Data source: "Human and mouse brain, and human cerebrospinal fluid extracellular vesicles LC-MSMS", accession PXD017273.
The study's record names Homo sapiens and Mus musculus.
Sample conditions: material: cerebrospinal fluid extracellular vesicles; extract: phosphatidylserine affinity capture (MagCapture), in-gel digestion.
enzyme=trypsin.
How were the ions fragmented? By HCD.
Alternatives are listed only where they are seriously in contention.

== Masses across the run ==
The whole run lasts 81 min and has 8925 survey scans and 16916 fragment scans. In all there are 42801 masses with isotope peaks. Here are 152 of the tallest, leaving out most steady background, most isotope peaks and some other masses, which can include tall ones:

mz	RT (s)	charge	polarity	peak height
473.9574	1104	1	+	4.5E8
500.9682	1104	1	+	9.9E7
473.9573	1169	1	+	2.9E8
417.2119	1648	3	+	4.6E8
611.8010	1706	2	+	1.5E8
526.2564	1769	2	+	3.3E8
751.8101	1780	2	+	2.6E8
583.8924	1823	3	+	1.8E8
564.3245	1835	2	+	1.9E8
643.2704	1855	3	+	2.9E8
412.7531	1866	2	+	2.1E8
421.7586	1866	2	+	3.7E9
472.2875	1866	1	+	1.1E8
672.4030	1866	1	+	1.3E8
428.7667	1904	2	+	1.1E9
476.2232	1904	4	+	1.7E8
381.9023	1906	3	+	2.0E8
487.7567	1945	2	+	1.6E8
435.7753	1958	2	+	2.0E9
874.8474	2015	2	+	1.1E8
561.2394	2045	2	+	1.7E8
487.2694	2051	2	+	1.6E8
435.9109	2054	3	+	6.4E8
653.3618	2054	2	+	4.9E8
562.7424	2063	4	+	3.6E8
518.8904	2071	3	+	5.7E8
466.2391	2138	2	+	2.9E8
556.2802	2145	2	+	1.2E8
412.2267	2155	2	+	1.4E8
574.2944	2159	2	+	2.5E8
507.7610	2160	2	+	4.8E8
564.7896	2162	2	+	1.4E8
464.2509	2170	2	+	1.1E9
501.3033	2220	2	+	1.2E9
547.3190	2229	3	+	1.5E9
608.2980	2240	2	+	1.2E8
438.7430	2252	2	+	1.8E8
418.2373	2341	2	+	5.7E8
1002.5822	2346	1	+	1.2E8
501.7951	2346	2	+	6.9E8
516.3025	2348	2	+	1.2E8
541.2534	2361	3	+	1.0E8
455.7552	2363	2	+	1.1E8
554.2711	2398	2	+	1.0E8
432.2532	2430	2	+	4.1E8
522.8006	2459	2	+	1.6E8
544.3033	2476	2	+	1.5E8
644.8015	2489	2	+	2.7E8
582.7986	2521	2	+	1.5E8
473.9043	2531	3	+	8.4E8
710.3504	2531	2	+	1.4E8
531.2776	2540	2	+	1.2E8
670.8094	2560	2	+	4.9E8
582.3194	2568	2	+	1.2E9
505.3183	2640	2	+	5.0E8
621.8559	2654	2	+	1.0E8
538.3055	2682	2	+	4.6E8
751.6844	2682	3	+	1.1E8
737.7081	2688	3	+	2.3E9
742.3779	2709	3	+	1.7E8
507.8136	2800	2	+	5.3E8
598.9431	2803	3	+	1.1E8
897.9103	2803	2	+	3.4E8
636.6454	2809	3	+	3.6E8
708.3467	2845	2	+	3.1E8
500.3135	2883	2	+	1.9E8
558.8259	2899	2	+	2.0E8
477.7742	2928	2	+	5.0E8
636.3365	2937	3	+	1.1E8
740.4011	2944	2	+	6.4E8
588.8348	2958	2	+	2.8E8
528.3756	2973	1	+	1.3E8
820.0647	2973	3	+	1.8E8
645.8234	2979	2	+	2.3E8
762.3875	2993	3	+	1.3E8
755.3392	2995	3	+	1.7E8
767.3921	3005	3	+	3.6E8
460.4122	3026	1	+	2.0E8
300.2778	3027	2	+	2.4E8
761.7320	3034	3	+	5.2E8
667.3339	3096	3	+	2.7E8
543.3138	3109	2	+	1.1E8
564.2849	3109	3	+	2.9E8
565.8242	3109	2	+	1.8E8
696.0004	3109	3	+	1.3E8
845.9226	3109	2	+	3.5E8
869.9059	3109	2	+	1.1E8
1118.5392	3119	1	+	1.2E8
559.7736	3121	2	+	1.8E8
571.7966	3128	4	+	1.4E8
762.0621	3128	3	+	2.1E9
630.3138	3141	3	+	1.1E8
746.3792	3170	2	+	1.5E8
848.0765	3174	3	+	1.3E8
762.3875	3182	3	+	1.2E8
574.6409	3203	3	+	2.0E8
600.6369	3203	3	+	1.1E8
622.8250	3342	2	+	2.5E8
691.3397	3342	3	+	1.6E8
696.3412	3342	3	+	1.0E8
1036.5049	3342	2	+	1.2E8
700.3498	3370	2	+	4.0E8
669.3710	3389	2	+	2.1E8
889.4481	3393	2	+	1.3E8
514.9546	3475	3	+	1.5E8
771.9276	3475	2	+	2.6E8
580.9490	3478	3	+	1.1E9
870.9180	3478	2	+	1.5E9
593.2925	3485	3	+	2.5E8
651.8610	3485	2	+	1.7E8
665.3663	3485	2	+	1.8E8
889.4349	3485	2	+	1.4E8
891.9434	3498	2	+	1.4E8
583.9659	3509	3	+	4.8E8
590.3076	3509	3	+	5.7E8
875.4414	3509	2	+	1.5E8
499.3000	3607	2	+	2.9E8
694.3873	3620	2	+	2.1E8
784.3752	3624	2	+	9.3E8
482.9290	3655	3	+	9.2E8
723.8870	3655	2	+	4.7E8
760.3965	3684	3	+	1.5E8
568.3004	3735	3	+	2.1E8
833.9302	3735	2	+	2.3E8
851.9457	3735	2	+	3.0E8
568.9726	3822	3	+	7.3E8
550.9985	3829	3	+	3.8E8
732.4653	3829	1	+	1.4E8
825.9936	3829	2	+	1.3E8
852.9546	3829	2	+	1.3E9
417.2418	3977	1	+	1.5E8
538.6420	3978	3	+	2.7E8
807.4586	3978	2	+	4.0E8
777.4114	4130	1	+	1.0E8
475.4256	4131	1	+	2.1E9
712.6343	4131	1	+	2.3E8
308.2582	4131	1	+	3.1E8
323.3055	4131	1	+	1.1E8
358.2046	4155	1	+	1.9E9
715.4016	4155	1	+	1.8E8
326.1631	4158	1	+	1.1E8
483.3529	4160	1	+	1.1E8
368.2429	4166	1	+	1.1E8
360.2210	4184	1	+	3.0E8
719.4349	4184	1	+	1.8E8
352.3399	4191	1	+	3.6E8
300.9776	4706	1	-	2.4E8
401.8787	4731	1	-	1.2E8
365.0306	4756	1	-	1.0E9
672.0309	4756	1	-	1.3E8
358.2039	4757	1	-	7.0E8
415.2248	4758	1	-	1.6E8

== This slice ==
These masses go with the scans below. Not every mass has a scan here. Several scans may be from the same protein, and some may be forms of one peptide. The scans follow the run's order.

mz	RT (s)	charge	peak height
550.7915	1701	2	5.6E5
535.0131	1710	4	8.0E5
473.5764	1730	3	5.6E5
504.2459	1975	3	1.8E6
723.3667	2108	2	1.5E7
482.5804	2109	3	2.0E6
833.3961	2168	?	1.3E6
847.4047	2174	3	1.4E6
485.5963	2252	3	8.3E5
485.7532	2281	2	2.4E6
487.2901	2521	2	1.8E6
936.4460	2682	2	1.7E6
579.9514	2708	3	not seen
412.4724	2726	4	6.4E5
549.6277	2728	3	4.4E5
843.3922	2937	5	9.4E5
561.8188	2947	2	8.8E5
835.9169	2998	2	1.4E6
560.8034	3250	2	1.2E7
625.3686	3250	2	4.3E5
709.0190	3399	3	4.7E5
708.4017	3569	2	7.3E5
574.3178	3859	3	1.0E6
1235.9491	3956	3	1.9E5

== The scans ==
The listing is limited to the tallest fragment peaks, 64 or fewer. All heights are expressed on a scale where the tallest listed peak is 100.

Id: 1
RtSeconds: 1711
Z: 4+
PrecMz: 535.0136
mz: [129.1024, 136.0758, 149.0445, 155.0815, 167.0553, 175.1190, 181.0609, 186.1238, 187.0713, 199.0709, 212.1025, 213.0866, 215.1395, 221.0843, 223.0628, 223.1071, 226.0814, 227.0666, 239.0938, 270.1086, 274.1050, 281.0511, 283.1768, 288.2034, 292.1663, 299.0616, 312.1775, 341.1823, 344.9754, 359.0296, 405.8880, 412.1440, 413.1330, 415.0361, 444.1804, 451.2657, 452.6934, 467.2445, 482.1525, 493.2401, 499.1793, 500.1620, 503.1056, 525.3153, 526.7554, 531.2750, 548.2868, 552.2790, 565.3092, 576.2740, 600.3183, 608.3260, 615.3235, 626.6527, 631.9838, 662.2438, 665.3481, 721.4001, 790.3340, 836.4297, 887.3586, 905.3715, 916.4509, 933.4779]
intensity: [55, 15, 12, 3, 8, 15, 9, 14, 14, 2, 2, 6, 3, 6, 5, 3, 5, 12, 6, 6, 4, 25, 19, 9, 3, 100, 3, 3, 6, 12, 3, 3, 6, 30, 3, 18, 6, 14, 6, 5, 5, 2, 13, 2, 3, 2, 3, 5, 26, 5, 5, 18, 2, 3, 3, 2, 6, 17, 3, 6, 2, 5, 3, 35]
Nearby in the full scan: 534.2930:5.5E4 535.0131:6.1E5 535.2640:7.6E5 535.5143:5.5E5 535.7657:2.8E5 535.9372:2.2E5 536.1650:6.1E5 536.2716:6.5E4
Matched peaks: 175.1190 is y1 | 288.2034 is y2 | 451.2657 is y3 | 565.3092 is y4 | 721.4001 is y6 | 836.4297 is y7 | 933.4779 is y8 | 467.2445 is y8++ | 608.3260 is y11++ | 405.8880 is y11+++ | 665.3481 is y12++ | 631.9838 is y17+++ | 548.2868 is y4-NH3 | 916.4509 is y8-NH3 | 226.0814 is b2-H2O | 227.0666 is b2-NH3 | 412.1440 is b4-H2O | 413.1330 is b4-NH3 | 499.1793 is b5-H2O | 500.1620 is b5-NH3 | 662.2438 is b6-H2O | 790.3340 is b7-H2O | 905.3715 is b8-NH3 | 452.6934 is b8-H2O++ | 270.1086 is PDG internal | 274.1050 is GES internal | 283.1768 is PGK internal | 341.1823 is KPD internal | 493.2401 is SYKN internal | 552.2790 is PGKPDG internal | 136.0758 is immonium Y
Potential peptides: {"QDGESYKNPGKPDGVNYIR": "99%"}
From: Junctional adhesion molecule C (JAM3, Q9BX67)

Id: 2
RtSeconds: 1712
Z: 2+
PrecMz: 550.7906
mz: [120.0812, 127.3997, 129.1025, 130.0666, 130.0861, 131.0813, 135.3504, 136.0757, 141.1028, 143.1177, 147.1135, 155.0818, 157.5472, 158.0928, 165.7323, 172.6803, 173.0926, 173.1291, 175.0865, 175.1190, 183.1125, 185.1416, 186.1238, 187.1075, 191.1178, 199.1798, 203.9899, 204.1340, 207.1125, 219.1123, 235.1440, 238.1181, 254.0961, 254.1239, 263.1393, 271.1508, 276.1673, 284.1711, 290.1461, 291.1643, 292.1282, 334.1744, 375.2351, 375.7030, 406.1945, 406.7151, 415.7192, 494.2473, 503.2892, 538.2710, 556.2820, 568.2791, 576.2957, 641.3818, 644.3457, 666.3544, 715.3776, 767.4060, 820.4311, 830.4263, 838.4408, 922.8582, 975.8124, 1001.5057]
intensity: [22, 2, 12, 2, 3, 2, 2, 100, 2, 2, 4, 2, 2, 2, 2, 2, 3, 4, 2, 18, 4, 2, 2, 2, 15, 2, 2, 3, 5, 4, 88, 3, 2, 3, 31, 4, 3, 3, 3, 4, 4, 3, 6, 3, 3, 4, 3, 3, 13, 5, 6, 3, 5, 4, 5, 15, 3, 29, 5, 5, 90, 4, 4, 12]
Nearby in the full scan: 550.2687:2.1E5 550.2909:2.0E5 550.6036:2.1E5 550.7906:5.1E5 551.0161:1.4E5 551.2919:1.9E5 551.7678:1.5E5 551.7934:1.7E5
Matched peaks: 175.1190 is y1 | 276.1673 is y2 | 375.2351 is y3 | 503.2892 is y4 | 666.3544 is y5 | 767.4060 is y6 | 838.4408 is y7 | 1001.5057 is y8 | 263.1393 is b2 | 334.1744 is b3 | 158.0928 is y1-NH3 | 820.4311 is y7-H2O | 235.1440 is a2 | 155.0818 is AT-H2O internal | 173.0926 is AT internal | 292.1282 is YQ internal | 136.0757 is immonium Y
Potential peptides: {"VYATYQVTR": "99%"}
From: P2Y purinoceptor 1 (P2RY1, P47900)

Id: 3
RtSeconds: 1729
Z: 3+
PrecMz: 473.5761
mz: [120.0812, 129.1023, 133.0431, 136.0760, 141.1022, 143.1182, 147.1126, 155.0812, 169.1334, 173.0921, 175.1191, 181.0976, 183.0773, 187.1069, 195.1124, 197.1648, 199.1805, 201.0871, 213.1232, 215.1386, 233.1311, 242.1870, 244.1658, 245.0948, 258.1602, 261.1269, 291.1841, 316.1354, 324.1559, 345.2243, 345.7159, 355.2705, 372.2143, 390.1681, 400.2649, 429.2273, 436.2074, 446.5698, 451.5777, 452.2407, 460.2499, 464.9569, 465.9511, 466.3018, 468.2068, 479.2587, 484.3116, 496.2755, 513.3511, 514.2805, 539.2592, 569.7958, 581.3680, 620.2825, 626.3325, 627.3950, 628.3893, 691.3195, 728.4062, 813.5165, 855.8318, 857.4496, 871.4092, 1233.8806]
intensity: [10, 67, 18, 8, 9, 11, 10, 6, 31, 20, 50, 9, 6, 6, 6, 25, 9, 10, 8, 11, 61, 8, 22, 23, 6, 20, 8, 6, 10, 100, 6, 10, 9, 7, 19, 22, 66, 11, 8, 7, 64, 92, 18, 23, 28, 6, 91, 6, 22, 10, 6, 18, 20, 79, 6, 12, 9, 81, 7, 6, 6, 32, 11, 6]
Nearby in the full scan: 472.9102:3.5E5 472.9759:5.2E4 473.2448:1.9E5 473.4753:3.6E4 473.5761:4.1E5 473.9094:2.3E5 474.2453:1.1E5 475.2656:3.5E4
Matched peaks: 175.1191 is y1 | 345.2243 is y3 | 460.2499 is y4 | 620.2825 is y5 | 691.3195 is y6 | 468.2068 is y8++ | 242.1870 is b2 | 355.2705 is b3 | 484.3116 is b4 | 581.3680 is b5 | 291.1841 is b5++ | 728.4062 is b6 | 871.4092 is y8-CH4SO | 436.2074 is y8-CH4SO++ | 169.1334 is b3-H2O++ | 466.3018 is b4-H2O | 452.2407 is parent-CH4SO+++ | 245.0948 is PM(+15.99) internal | 316.1354 is PM(+15.99)A internal | 133.0431 is immonium C(cam)
Potential peptides: {"KIIEPM(+15.99)AC(+57.02)DGLR": "99%"}
From: Plasma membrane calcium-transporting ATPase 3 (ATP2B3, Q16720)

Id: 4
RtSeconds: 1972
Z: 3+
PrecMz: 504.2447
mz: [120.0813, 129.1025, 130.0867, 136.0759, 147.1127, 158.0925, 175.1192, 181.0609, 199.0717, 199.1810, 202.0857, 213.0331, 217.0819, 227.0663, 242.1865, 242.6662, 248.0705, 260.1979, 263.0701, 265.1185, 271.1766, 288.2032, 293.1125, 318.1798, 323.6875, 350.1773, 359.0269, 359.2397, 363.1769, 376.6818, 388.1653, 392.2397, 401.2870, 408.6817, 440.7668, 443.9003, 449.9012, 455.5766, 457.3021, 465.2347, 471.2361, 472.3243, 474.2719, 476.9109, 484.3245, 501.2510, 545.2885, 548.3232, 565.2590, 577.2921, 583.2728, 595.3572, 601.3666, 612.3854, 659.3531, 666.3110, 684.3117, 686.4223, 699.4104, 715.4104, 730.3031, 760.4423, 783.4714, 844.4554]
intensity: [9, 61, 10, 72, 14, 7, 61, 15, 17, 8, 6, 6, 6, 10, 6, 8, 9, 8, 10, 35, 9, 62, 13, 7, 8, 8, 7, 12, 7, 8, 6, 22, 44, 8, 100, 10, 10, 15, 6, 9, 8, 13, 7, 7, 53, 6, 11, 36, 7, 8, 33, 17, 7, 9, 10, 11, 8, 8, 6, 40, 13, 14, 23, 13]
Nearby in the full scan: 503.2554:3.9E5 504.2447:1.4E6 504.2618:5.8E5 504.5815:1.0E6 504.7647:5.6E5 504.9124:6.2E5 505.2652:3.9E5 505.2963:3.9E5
Matched peaks: 175.1192 is y1 | 288.2032 is y2 | 401.2870 is y3 | 548.3232 is y4 | 577.2921 is y9++ | 158.0925 is y1-NH3 | 271.1766 is y2-NH3 | 484.3245 is y4-CH4SO | 612.3854 is y5-CH4SO | 659.3531 is y5-NH3 | 545.2885 is y9-CH4SO++ | 227.0663 is b2-H2O | 583.2728 is b5-H2O | 730.3031 is b6-H2O | 217.0819 is a2
Potential peptides: {"EDLKDM(+15.99)SQM(+15.99)ILR": "90%"}
From: Protein-arginine deiminase type-2 (PADI2, Q9Y2J8)

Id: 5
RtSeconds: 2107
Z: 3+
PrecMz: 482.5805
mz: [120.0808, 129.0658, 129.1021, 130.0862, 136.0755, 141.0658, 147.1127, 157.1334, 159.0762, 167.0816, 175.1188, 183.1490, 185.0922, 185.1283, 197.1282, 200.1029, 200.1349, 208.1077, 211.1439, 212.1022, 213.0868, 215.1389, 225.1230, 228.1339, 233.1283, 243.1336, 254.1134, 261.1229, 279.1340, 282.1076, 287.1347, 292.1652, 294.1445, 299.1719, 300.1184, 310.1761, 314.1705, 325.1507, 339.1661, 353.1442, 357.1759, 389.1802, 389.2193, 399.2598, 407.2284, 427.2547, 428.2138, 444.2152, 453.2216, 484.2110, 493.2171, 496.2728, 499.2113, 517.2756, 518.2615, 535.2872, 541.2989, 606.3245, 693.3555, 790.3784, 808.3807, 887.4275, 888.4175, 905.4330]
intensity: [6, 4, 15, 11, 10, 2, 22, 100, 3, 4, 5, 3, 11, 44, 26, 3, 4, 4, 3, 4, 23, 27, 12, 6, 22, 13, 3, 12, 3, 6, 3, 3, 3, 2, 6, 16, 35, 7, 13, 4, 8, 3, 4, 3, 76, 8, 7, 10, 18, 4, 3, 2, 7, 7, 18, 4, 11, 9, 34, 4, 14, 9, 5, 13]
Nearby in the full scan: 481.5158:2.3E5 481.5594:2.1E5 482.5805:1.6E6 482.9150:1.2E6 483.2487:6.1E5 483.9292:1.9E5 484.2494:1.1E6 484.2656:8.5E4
Matched peaks: 147.1127 is y1 | 310.1761 is y2 | 407.2284 is y3 | 535.2872 is y4 | 606.3245 is y5 | 693.3555 is y6 | 808.3807 is y7 | 905.4330 is y8 | 453.2216 is y8++ | 185.1283 is b2 | 314.1705 is b3 | 427.2547 is b4 | 541.2989 is b5 | 129.1021 is y1-H2O | 130.0862 is y1-NH3 | 292.1652 is y2-H2O | 389.2193 is y3-H2O | 517.2756 is y4-H2O | 518.2615 is y4-NH3 | 790.3784 is y7-H2O | 887.4275 is y8-H2O | 888.4175 is y8-NH3 | 444.2152 is y8-H2O++ | 157.1334 is a2 | 399.2598 is a4 | 141.0658 is SA-H2O internal | 159.0762 is SA internal | 185.0922 is PD-CO internal | 200.1029 is AQ internal | 212.1022 is NP internal | 213.0868 is PD internal | 215.1389 is IE-CO internal | 225.1230 is IE-H2O internal | 228.1339 is IN internal | 233.1283 is PY-CO internal | 243.1336 is IE internal | 261.1229 is PY internal | 282.1076 is PDS-H2O internal | 287.1347 is SAQ internal | 300.1184 is PDS internal | 339.1661 is EIN-H2O internal | 357.1759 is EIN internal | 389.1802 is QPY internal | 499.2113 is PDSAQ internal | 136.0755 is immonium Y
Potential peptides: {"AIEINPDSAQPYK": "99%"}
From: Hsc70-interacting protein (ST13, P50502) (or a close relative)

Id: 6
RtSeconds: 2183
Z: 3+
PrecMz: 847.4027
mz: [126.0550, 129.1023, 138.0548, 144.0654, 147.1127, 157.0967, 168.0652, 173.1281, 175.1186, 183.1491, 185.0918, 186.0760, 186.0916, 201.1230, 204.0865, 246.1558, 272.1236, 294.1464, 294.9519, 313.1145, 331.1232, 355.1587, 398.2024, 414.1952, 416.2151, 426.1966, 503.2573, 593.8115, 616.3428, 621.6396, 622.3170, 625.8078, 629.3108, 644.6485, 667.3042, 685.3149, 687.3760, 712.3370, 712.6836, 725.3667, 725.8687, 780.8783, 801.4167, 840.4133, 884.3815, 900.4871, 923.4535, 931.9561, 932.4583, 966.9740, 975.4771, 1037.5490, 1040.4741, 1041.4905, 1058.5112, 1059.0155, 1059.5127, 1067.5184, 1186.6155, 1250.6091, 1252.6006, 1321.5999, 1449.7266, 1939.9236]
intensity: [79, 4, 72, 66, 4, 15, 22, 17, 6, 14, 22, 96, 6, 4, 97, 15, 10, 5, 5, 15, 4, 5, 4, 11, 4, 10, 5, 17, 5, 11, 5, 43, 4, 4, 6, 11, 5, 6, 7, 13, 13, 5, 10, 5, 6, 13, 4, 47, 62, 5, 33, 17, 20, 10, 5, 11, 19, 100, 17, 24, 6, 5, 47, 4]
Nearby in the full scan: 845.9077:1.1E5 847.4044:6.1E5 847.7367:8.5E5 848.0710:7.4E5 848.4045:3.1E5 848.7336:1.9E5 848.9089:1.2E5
Matched peaks: 175.1186 is y1 | 246.1558 is y2 | 503.2573 is y4 | 616.3428 is y5 | 687.3760 is y6 | 801.4167 is y7 | 900.4871 is y8 | 1037.5490 is y9 | 1449.7266 is y12 | 725.3667 is y12++ | 931.9561 is y16++ | 621.6396 is y16+++ | 975.4771 is y17++ | 185.0918 is b2 | 272.1236 is b3 | 685.3149 is b7 | 667.3042 is b12++ | 780.8783 is y13-NH3++ | 923.4535 is y16-NH3++ | 157.0967 is a2 | 138.0548 is HexNAc fragment | 144.0654 is HexNAc fragment | 168.0652 is HexNAc-2H2O | 186.0760 is HexNAc-H2O | 204.0865 is HexNAc | 1067.5184 is Y0++ | 414.1952 is PSTQ internal | 725.8687 is y12++ isotope | 932.4583 is y16++ isotope
Potential peptides: {"SPSPSTQPWEHVNAIQEAR plus O-linked sugar of composition HexNAc2 (+406.159 Da), site not determined": "90%"}
From: Granulocyte-macrophage colony-stimulating factor (CSF2, P04141)

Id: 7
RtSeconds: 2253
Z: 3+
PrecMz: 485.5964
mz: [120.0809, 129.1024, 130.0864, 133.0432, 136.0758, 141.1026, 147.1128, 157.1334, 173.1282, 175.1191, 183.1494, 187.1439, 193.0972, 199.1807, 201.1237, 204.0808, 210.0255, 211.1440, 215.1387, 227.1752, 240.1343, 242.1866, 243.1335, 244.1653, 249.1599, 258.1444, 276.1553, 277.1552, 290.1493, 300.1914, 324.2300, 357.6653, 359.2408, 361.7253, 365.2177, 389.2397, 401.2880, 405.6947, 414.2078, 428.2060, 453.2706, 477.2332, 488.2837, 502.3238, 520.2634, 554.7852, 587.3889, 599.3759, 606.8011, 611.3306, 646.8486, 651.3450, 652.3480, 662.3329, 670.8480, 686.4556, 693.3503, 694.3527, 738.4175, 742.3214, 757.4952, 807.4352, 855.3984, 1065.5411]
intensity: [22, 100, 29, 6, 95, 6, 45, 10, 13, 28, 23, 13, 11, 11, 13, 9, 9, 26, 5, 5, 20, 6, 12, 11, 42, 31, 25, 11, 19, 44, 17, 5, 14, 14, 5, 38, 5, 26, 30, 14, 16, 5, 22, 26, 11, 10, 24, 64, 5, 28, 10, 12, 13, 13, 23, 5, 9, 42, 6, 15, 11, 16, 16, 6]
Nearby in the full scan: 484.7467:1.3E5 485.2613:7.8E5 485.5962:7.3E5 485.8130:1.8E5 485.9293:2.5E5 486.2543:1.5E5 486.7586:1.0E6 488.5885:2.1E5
Matched peaks: 147.1128 is y1 | 389.2397 is y3 | 502.3238 is y4 | 599.3759 is y5 | 300.1914 is y5++ | 477.2332 is b7++ | 129.1024 is y1-H2O | 130.0864 is y1-NH3 | 242.1866 is y2-H2O | 453.2706 is PLEL internal | 120.0809 is immonium F | 133.0432 is immonium C(cam) | 136.0758 is immonium Y
Potential peptides: {"KC(+57.02)YEKFPLELK": "45%"}
From: LIM and senescent cell antigen-like-containing domain protein 1 (LIMS1, P48059), if the peptide is right

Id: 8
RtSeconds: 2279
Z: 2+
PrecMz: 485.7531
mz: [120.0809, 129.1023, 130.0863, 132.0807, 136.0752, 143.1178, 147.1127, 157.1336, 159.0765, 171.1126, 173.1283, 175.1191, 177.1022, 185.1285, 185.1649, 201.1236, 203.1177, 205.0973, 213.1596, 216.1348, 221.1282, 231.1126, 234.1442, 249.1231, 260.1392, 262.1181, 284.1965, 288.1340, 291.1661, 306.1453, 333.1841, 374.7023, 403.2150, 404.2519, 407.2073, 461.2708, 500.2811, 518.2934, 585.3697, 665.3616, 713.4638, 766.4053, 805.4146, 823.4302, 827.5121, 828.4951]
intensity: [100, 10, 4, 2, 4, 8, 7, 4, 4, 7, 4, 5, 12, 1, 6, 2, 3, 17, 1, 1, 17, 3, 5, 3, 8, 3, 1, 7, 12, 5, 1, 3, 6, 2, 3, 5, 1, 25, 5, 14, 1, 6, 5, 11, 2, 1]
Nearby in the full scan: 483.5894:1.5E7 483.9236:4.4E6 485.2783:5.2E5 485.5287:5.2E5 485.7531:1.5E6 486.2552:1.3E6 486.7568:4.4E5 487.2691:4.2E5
Matched peaks: 147.1127 is y1 | 234.1442 is y2 | 291.1661 is y3 | 404.2519 is y4 | 461.2708 is y5 | 518.2934 is y6 | 665.3616 is y7 | 333.1841 is y7++ | 766.4053 is y8 | 823.4302 is y9 | 205.0973 is b2 | 306.1453 is b3 | 129.1023 is y1-H2O | 130.0863 is y1-NH3 | 216.1348 is y2-H2O | 500.2811 is y6-H2O | 374.7023 is y8-H2O++ | 805.4146 is y9-H2O | 403.2150 is y9-H2O++ | 288.1340 is b3-H2O | 177.1022 is a2 | 143.1178 is GL-CO internal | 159.0765 is GT internal | 171.1126 is GL internal | 221.1282 is TF-CO internal | 231.1126 is TF-H2O internal | 249.1231 is TF internal | 262.1181 is FGG internal | 120.0809 is immonium F
Potential peptides: {"FGTFGGLGSK": "99%"}
From: Neuroblast differentiation-associated protein AHNAK (AHNAK, Q09666)

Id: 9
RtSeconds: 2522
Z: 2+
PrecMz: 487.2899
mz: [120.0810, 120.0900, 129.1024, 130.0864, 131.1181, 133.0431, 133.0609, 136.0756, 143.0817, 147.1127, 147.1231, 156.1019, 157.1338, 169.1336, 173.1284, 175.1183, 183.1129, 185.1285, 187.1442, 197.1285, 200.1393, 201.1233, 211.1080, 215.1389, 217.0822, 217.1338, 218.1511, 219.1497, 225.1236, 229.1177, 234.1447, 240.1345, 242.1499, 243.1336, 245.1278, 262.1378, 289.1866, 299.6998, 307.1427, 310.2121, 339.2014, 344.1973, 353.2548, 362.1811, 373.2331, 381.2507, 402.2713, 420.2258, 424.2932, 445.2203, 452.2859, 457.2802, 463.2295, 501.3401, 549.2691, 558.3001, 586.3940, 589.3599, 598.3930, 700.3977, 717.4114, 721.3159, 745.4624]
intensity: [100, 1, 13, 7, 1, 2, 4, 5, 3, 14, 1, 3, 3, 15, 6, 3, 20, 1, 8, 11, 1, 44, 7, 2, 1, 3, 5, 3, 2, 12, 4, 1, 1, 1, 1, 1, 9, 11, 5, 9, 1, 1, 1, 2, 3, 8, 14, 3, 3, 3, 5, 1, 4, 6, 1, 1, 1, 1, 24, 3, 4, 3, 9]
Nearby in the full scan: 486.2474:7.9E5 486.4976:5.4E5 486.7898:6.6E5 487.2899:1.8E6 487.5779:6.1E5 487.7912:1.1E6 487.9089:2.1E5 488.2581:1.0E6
Matched peaks: 147.1127 is y1 | 218.1511 is y2 | 289.1866 is y3 | 402.2713 is y4 | 501.3401 is y5 | 598.3930 is y6 | 299.6998 is y6++ | 745.4624 is y7 | 373.2331 is y7++ | 229.1177 is b2 | 129.1024 is y1-H2O | 130.0864 is y1-NH3 | 200.1393 is y2-H2O | 211.1080 is b2-H2O | 201.1233 is a2 | 143.0817 is AA internal | 157.1338 is LA-CO internal | 169.1336 is PV-CO internal | 185.1285 is LA internal | 197.1285 is PV internal | 217.1338 is FP-CO internal | 245.1278 is FP internal | 310.2121 is PVL internal | 344.1973 is VFP internal | 381.2507 is PVLA internal | 452.2859 is PVLAA internal | 457.2802 is FPVL internal | 120.0810 is immonium F
Potential peptides: {"EVFPVLAAK": "99%"}
From: Programmed cell death 6-interacting protein (PDCD6IP, Q8WUM4)

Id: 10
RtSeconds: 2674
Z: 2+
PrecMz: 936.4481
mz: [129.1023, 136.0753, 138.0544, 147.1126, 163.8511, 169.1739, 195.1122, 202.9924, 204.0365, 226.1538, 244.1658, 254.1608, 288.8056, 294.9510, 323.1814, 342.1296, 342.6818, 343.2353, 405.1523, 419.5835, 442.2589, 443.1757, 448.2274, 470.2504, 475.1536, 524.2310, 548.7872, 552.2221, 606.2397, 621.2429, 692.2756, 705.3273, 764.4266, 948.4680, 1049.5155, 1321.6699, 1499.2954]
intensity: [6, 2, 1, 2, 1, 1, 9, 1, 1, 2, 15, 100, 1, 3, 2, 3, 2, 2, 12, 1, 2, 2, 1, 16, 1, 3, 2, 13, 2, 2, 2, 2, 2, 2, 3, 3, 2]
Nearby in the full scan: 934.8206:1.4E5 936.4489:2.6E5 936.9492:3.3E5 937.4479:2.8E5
Matched peaks: none
Potential peptides: unassigned

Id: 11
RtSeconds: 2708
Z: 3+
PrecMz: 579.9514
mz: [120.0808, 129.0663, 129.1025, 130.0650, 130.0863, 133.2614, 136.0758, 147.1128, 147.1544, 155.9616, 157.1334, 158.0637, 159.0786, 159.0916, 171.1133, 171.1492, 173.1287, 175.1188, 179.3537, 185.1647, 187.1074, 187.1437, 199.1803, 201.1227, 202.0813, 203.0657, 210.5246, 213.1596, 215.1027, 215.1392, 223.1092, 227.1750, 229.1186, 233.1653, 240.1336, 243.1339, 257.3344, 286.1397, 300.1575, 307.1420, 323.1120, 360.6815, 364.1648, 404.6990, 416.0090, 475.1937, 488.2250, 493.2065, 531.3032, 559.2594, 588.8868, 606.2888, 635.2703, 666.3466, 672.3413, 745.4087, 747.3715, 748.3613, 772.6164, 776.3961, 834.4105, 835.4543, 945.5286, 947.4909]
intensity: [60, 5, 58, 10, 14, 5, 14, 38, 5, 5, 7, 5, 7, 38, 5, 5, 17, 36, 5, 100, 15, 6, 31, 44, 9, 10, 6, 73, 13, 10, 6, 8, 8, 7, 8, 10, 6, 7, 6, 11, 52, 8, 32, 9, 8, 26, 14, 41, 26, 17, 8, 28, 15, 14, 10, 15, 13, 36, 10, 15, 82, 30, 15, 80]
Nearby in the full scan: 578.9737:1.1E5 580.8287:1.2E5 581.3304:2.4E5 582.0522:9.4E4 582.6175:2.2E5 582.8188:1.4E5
Matched peaks: 147.1128 is y1 | 307.1420 is y2 | 364.1648 is y3 | 493.2065 is y4 | 606.2888 is y5 | 776.3961 is y7 | 635.2703 is b5 | 748.3613 is b6 | 129.1025 is y1-H2O | 130.0863 is y1-NH3 | 475.1937 is y4-H2O | 286.1397 is DGL internal | 300.1575 is IEG internal
Potential peptides: {"KTEM(+15.99)EIVDGLIEGC(+57.02)K": "99%"}
From: Reversion-inducing cysteine-rich protein with Kazal motifs (RECK, O95980)

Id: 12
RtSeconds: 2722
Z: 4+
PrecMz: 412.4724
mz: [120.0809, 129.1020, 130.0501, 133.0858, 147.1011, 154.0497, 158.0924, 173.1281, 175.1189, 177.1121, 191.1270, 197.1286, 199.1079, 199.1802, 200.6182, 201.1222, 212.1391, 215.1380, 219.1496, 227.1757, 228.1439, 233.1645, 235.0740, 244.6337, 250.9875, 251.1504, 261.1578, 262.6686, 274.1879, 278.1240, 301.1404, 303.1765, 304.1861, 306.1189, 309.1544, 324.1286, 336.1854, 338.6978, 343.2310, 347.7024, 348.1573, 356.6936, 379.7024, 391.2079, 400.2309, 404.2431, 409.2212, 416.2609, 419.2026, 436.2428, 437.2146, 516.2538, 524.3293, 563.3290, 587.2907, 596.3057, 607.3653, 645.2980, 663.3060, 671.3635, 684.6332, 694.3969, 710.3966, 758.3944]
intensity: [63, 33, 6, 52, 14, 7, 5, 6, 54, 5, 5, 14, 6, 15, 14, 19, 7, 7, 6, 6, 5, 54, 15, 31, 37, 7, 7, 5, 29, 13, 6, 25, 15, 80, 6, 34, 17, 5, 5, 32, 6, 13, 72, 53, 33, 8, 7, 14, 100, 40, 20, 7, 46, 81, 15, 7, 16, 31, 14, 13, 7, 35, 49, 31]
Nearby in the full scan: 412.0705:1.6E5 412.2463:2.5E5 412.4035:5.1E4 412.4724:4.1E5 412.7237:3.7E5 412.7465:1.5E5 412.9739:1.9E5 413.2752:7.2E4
Matched peaks: 175.1189 is y1 | 274.1879 is y2 | 524.3293 is y4 | 262.6686 is y4++ | 671.3635 is y5 | 336.1854 is y5++ | 758.3944 is y6 | 379.7024 is y6++ | 436.2428 is y7++ | 324.1286 is b3 | 437.2146 is b4 | 663.3060 is b6 | 158.0924 is y1-NH3 | 607.3653 is y5-CH4SO | 304.1861 is y5-CH4SO++ | 694.3969 is y6-CH4SO | 347.7024 is y6-CH4SO++ | 404.2431 is y7-CH4SO++ | 306.1189 is b3-H2O | 419.2026 is b4-H2O | 516.2538 is b5-H2O | 645.2980 is b6-H2O | 409.2212 is a4 | 173.1281 is LS-CO internal | 199.1802 is IL-CO internal | 201.1222 is LS internal | 227.1757 is IL internal | 235.0740 is SM(+15.99) internal | 251.1504 is HL internal | 348.1573 is LSM(+15.99) internal
Potential peptides: {"EGHLPEILSM(+15.99)IHVR": "99%"}
From: Cystine/glutamate transporter (SLC7A11, Q9UPY5)

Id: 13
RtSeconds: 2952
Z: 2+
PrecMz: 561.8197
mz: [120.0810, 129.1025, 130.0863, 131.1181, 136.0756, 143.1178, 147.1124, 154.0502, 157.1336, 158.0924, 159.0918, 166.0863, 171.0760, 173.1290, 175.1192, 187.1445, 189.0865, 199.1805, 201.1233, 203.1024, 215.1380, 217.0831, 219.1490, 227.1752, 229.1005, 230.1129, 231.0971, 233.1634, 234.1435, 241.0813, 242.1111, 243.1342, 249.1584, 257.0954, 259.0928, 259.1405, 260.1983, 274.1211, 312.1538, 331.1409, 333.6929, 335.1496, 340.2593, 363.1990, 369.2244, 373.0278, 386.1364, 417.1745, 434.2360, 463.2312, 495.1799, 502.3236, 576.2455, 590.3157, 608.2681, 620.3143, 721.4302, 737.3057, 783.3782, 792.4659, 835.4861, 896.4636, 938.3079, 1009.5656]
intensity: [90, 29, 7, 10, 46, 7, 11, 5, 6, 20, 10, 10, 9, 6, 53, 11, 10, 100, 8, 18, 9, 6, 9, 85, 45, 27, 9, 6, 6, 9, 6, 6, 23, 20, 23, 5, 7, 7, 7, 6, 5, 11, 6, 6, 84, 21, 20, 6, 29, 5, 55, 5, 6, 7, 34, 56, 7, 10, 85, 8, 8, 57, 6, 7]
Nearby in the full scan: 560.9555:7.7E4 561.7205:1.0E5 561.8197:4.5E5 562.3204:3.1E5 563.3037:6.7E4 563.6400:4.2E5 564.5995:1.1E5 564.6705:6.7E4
Matched peaks: 175.1192 is y1 | 363.1990 is y3 | 434.2360 is y4 | 620.3143 is y5 | 783.3782 is y6 | 896.4636 is y7 | 227.1752 is b2 | 340.2593 is b3 | 158.0924 is y1-NH3 | 259.1405 is y2-NH3 | 199.1805 is a2 | 171.0760 is ST-H2O internal | 189.0865 is ST internal | 463.2312 is IYW internal | 136.0756 is immonium Y | 159.0918 is immonium W
Potential peptides: {"LLIYWASTR": "99%"}
From: Immunoglobulin kappa variable 4-1 (IGKV4-1, P06312)

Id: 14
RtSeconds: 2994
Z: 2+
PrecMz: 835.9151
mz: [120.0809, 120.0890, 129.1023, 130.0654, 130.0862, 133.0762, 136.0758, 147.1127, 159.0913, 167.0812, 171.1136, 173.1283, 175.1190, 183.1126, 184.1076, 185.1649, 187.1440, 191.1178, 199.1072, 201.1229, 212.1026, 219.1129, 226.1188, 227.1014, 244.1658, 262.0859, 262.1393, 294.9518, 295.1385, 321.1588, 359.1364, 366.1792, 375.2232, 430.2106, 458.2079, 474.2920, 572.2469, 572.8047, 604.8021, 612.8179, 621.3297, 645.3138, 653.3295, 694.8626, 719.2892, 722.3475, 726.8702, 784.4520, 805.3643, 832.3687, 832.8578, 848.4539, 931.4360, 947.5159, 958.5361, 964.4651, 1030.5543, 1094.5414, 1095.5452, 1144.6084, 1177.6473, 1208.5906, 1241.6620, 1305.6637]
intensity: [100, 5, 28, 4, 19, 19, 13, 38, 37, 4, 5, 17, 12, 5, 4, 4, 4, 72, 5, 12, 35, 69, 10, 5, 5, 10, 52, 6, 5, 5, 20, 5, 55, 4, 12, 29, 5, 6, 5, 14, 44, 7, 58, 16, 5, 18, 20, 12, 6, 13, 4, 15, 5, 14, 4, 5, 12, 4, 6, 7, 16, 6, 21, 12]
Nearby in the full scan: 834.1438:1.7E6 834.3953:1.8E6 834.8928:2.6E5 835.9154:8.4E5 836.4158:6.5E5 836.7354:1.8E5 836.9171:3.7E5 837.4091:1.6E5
Matched peaks: 147.1127 is y1 | 262.1393 is y2 | 375.2232 is y3 | 474.2920 is y4 | 848.4539 is y7 | 947.5159 is y8 | 1094.5414 is y9 | 1208.5906 is y10 | 604.8021 is y10++ | 1305.6637 is y11 | 653.3295 is y11++ | 726.8702 is y12++ | 219.1129 is b2 | 366.1792 is b3 | 129.1023 is y1-H2O | 130.0862 is y1-NH3 | 784.4520 is y7-CH4SO | 1030.5543 is y9-CH4SO | 1144.6084 is y10-CH4SO | 572.8047 is y10-CH4SO++ | 1241.6620 is y11-CH4SO | 621.3297 is y11-CH4SO++ | 694.8626 is y12-CH4SO++ | 805.3643 is b7-H2O | 191.1178 is a2 | 184.1076 is PN-CO internal | 212.1026 is PN internal | 262.0859 is NM(+15.99) internal | 359.1364 is PNM(+15.99) internal | 458.2079 is PNM(+15.99)V internal | 572.2469 is PNM(+15.99)VN internal | 719.2892 is PNM(+15.99)VNM(+15.99) internal | 120.0809 is immonium F | 1095.5452 is y9 isotope
Potential peptides: {"AFFPNM(+15.99)VNM(+15.99)IVLDK": "99%"}
From: Protein-arginine deiminase type-2 (PADI2, Q9Y2J8)

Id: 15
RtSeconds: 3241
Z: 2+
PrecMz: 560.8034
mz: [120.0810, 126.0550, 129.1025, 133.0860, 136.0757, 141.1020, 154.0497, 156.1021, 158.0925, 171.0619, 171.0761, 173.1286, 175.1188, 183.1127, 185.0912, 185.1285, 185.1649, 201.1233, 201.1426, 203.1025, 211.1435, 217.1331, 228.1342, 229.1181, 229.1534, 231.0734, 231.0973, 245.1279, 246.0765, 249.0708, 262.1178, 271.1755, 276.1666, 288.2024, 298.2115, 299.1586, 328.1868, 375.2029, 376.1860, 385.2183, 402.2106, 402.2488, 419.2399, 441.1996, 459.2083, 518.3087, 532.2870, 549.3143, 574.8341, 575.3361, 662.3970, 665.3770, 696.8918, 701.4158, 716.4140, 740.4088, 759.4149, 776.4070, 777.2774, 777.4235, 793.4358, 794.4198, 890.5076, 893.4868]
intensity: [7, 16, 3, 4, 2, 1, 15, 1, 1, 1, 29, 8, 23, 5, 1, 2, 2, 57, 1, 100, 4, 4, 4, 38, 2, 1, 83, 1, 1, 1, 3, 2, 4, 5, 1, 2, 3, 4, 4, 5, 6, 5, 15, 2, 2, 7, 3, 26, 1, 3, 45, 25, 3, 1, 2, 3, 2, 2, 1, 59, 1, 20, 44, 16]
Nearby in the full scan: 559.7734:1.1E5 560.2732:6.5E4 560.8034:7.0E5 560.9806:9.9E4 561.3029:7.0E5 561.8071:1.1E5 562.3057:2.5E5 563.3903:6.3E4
Matched peaks: none
Potential peptides: none found

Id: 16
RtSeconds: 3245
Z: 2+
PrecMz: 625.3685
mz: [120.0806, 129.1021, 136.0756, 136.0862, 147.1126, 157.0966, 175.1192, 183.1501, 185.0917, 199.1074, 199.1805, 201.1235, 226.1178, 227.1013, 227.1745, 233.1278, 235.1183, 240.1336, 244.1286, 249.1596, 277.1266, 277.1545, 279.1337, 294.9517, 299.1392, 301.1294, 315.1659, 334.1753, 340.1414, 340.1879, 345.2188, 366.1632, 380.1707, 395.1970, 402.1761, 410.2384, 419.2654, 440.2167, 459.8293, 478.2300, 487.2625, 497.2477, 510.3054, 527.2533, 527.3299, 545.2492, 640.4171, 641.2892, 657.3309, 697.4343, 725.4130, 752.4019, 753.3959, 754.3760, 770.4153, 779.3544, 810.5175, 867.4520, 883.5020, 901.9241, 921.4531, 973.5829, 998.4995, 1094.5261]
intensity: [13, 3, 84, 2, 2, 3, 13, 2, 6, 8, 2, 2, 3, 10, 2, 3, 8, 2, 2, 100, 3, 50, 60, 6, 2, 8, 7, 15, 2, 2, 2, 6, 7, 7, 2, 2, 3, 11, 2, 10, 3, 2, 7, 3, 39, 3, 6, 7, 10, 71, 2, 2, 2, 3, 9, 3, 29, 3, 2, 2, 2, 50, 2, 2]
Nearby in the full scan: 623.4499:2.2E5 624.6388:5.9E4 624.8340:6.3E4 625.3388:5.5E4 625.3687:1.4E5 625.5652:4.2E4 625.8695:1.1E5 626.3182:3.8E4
Matched peaks: 175.1192 is y1 | 527.3299 is y5 | 640.4171 is y6 | 697.4343 is y7 | 810.5175 is y8 | 973.5829 is y9 | 277.1545 is b2 | 440.2167 is b3 | 510.3054 is y5-NH3 | 249.1596 is a2 | 240.1336 is PAA internal | 334.1753 is YLG internal | 136.0756 is immonium Y
Potential peptides: {"YIYLGLPAALR": "99%"}
From: Solute carrier organic anion transporter family member 1A2 (SLCO1A2, P46721)

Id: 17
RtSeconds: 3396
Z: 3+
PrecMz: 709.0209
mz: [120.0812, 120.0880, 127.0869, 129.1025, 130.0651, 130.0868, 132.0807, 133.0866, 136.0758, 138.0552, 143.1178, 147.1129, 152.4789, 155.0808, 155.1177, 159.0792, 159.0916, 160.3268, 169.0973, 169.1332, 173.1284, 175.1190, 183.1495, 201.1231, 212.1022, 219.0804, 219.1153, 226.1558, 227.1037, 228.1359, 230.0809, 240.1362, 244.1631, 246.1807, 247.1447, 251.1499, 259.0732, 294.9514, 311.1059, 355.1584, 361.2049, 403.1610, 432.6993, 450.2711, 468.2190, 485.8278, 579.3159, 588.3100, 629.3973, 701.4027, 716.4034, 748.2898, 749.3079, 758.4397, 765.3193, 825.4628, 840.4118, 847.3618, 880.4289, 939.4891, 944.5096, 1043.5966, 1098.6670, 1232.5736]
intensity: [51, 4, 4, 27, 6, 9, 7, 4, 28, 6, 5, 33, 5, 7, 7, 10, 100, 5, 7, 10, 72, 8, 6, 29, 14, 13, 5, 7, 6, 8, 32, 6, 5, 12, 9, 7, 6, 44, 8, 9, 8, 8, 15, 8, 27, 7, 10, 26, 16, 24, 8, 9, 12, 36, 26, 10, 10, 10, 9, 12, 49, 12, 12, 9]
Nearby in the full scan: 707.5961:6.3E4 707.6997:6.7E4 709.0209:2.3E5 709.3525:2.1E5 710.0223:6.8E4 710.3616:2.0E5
Matched peaks: 147.1129 is y1 | 246.1807 is y2 | 173.1284 is y3++ | 629.3973 is y6 | 758.4397 is y7 | 1043.5966 is y9 | 311.1059 is b2 | 765.3193 is b7 | 129.1025 is y1-H2O | 130.0868 is y1-NH3 | 748.2898 is b7-NH3 | 847.3618 is b8-NH3 | 127.0869 is GP-CO internal | 155.0808 is GP internal | 219.0804 is AM(+15.99) internal | 228.1359 is LN internal | 136.0758 is immonium Y | 159.0916 is immonium W
Potential peptides: {"YM(+15.99)NSGPVVAM(+15.99)VWEGLNVVK": "99%"}
From: Isoform 3 of Nucleoside diphosphate kinase B (NME2, P22392-2) (or a close relative)

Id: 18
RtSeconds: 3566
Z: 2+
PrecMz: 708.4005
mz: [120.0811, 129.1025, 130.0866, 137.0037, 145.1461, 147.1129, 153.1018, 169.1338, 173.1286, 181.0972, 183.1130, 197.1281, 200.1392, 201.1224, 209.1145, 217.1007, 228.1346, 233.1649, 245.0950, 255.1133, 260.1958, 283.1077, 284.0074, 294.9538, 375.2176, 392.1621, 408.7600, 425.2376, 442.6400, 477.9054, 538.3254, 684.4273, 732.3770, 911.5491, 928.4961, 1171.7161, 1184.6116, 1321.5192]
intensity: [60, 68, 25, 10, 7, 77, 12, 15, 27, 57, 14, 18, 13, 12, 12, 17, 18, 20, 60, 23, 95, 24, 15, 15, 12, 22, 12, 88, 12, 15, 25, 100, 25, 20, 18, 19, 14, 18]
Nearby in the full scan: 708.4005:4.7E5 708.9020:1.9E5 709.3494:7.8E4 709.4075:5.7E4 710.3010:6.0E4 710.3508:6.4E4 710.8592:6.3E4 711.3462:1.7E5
Matched peaks: 147.1129 is y1 | 260.1958 is y2 | 375.2176 is y3 | 684.4273 is y6 | 911.5491 is y8 | 1171.7161 is y10 | 245.0950 is b2 | 392.1621 is b3 | 732.3770 is b6 | 928.4961 is b8 | 129.1025 is y1-H2O | 130.0866 is y1-NH3 | 181.0972 is b2-CH4SO | 217.1007 is a2 | 169.1338 is PV-CO internal | 197.1281 is PV internal | 200.1392 is IN-CO internal | 228.1346 is IN internal | 425.2376 is PVLD internal | 538.3254 is PVLDI internal | 120.0811 is immonium F
Potential peptides: {"M(+15.99)PFINIPVLDIK": "99%"}
From: Reversion-inducing cysteine-rich protein with Kazal motifs (RECK, O95980)

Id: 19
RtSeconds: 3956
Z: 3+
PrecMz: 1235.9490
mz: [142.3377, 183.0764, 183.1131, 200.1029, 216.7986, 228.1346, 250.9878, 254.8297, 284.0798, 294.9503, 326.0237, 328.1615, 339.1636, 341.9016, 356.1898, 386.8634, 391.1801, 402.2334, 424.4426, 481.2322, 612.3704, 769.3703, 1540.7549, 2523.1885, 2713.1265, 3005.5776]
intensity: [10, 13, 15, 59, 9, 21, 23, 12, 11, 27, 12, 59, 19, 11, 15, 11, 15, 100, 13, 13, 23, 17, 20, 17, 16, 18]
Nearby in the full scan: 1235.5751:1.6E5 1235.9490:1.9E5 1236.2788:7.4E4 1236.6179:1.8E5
Matched peaks: 402.2334 is y4 | 612.3704 is y6 | 200.1029 is b2 | 328.1615 is b3 | 183.0764 is b2-NH3 | 228.1346 is QV internal | 356.1898 is QQV internal
Potential peptides: {"AQQVQAPVELYSDWLTVGHVDEFM(+15.99)SFVPIPGTK at M+1": "60%"}
From: Protein-arginine deiminase type-2 (PADI2, Q9Y2J8), if the peptide is right

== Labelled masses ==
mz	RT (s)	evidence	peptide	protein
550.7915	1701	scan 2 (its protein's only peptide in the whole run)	VYATYQVTR	P2RY1 (rests on one peptide)
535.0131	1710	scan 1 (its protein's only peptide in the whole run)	QDGESYKNPGKPDGVNYIR	JAM3 (rests on one peptide)
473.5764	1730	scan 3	KIIEPM(+15.99)AC(+57.02)DGLR	ATP2B3
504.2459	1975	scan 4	EDLKDM(+15.99)SQM(+15.99)ILR	PADI2
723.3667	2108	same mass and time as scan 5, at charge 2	AIEINPDSAQPYK	ST13 (or a close relative)
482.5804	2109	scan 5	AIEINPDSAQPYK	ST13 (or a close relative)
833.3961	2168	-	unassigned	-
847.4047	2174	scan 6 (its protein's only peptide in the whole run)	SPSPSTQPWEHVNAIQEAR + O-linked sugar of composition HexNAc2 (+406.159 Da) (site open)	CSF2 (rests on one peptide)
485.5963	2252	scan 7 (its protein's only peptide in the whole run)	KC(+57.02)YEKFPLELK (only a guess)	LIMS1, if the peptide is right (rests on one peptide)
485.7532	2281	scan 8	FGTFGGLGSK	AHNAK
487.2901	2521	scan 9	EVFPVLAAK	PDCD6IP
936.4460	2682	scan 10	unassigned	-
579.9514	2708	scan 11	KTEM(+15.99)EIVDGLIEGC(+57.02)K	RECK
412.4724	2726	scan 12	EGHLPEILSM(+15.99)IHVR	SLC7A11
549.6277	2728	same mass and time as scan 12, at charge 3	EGHLPEILSM(+15.99)IHVR	SLC7A11
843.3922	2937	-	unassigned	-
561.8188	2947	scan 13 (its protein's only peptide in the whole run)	LLIYWASTR	IGKV4-1 (rests on one peptide)
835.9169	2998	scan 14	AFFPNM(+15.99)VNM(+15.99)IVLDK	PADI2
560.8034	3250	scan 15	unassigned	-
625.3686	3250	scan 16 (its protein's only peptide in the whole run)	YIYLGLPAALR	SLCO1A2 (rests on one peptide)
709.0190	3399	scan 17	YM(+15.99)NSGPVVAM(+15.99)VWEGLNVVK	NME2 (or a close relative)
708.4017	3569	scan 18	M(+15.99)PFINIPVLDIK	RECK
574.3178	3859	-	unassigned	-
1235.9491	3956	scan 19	AQQVQAPVELYSDWLTVGHVDEFM(+15.99)SFVPIPGTK at M+1 (uncertain)	PADI2, if the peptide is right

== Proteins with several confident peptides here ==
- Scans 4 and 14: 2 peptides of Protein-arginine deiminase type-2 (PADI2, Q9Y2J8). These scans cover residues 176-187 and 583-596 of its 665 residues. Scan 19 may belong here too.
- Scans 11 and 18: 2 peptides of Reversion-inducing cysteine-rich protein with Kazal motifs (RECK, O95980). These scans cover residues 237-251 and 392-403 of its 971 residues.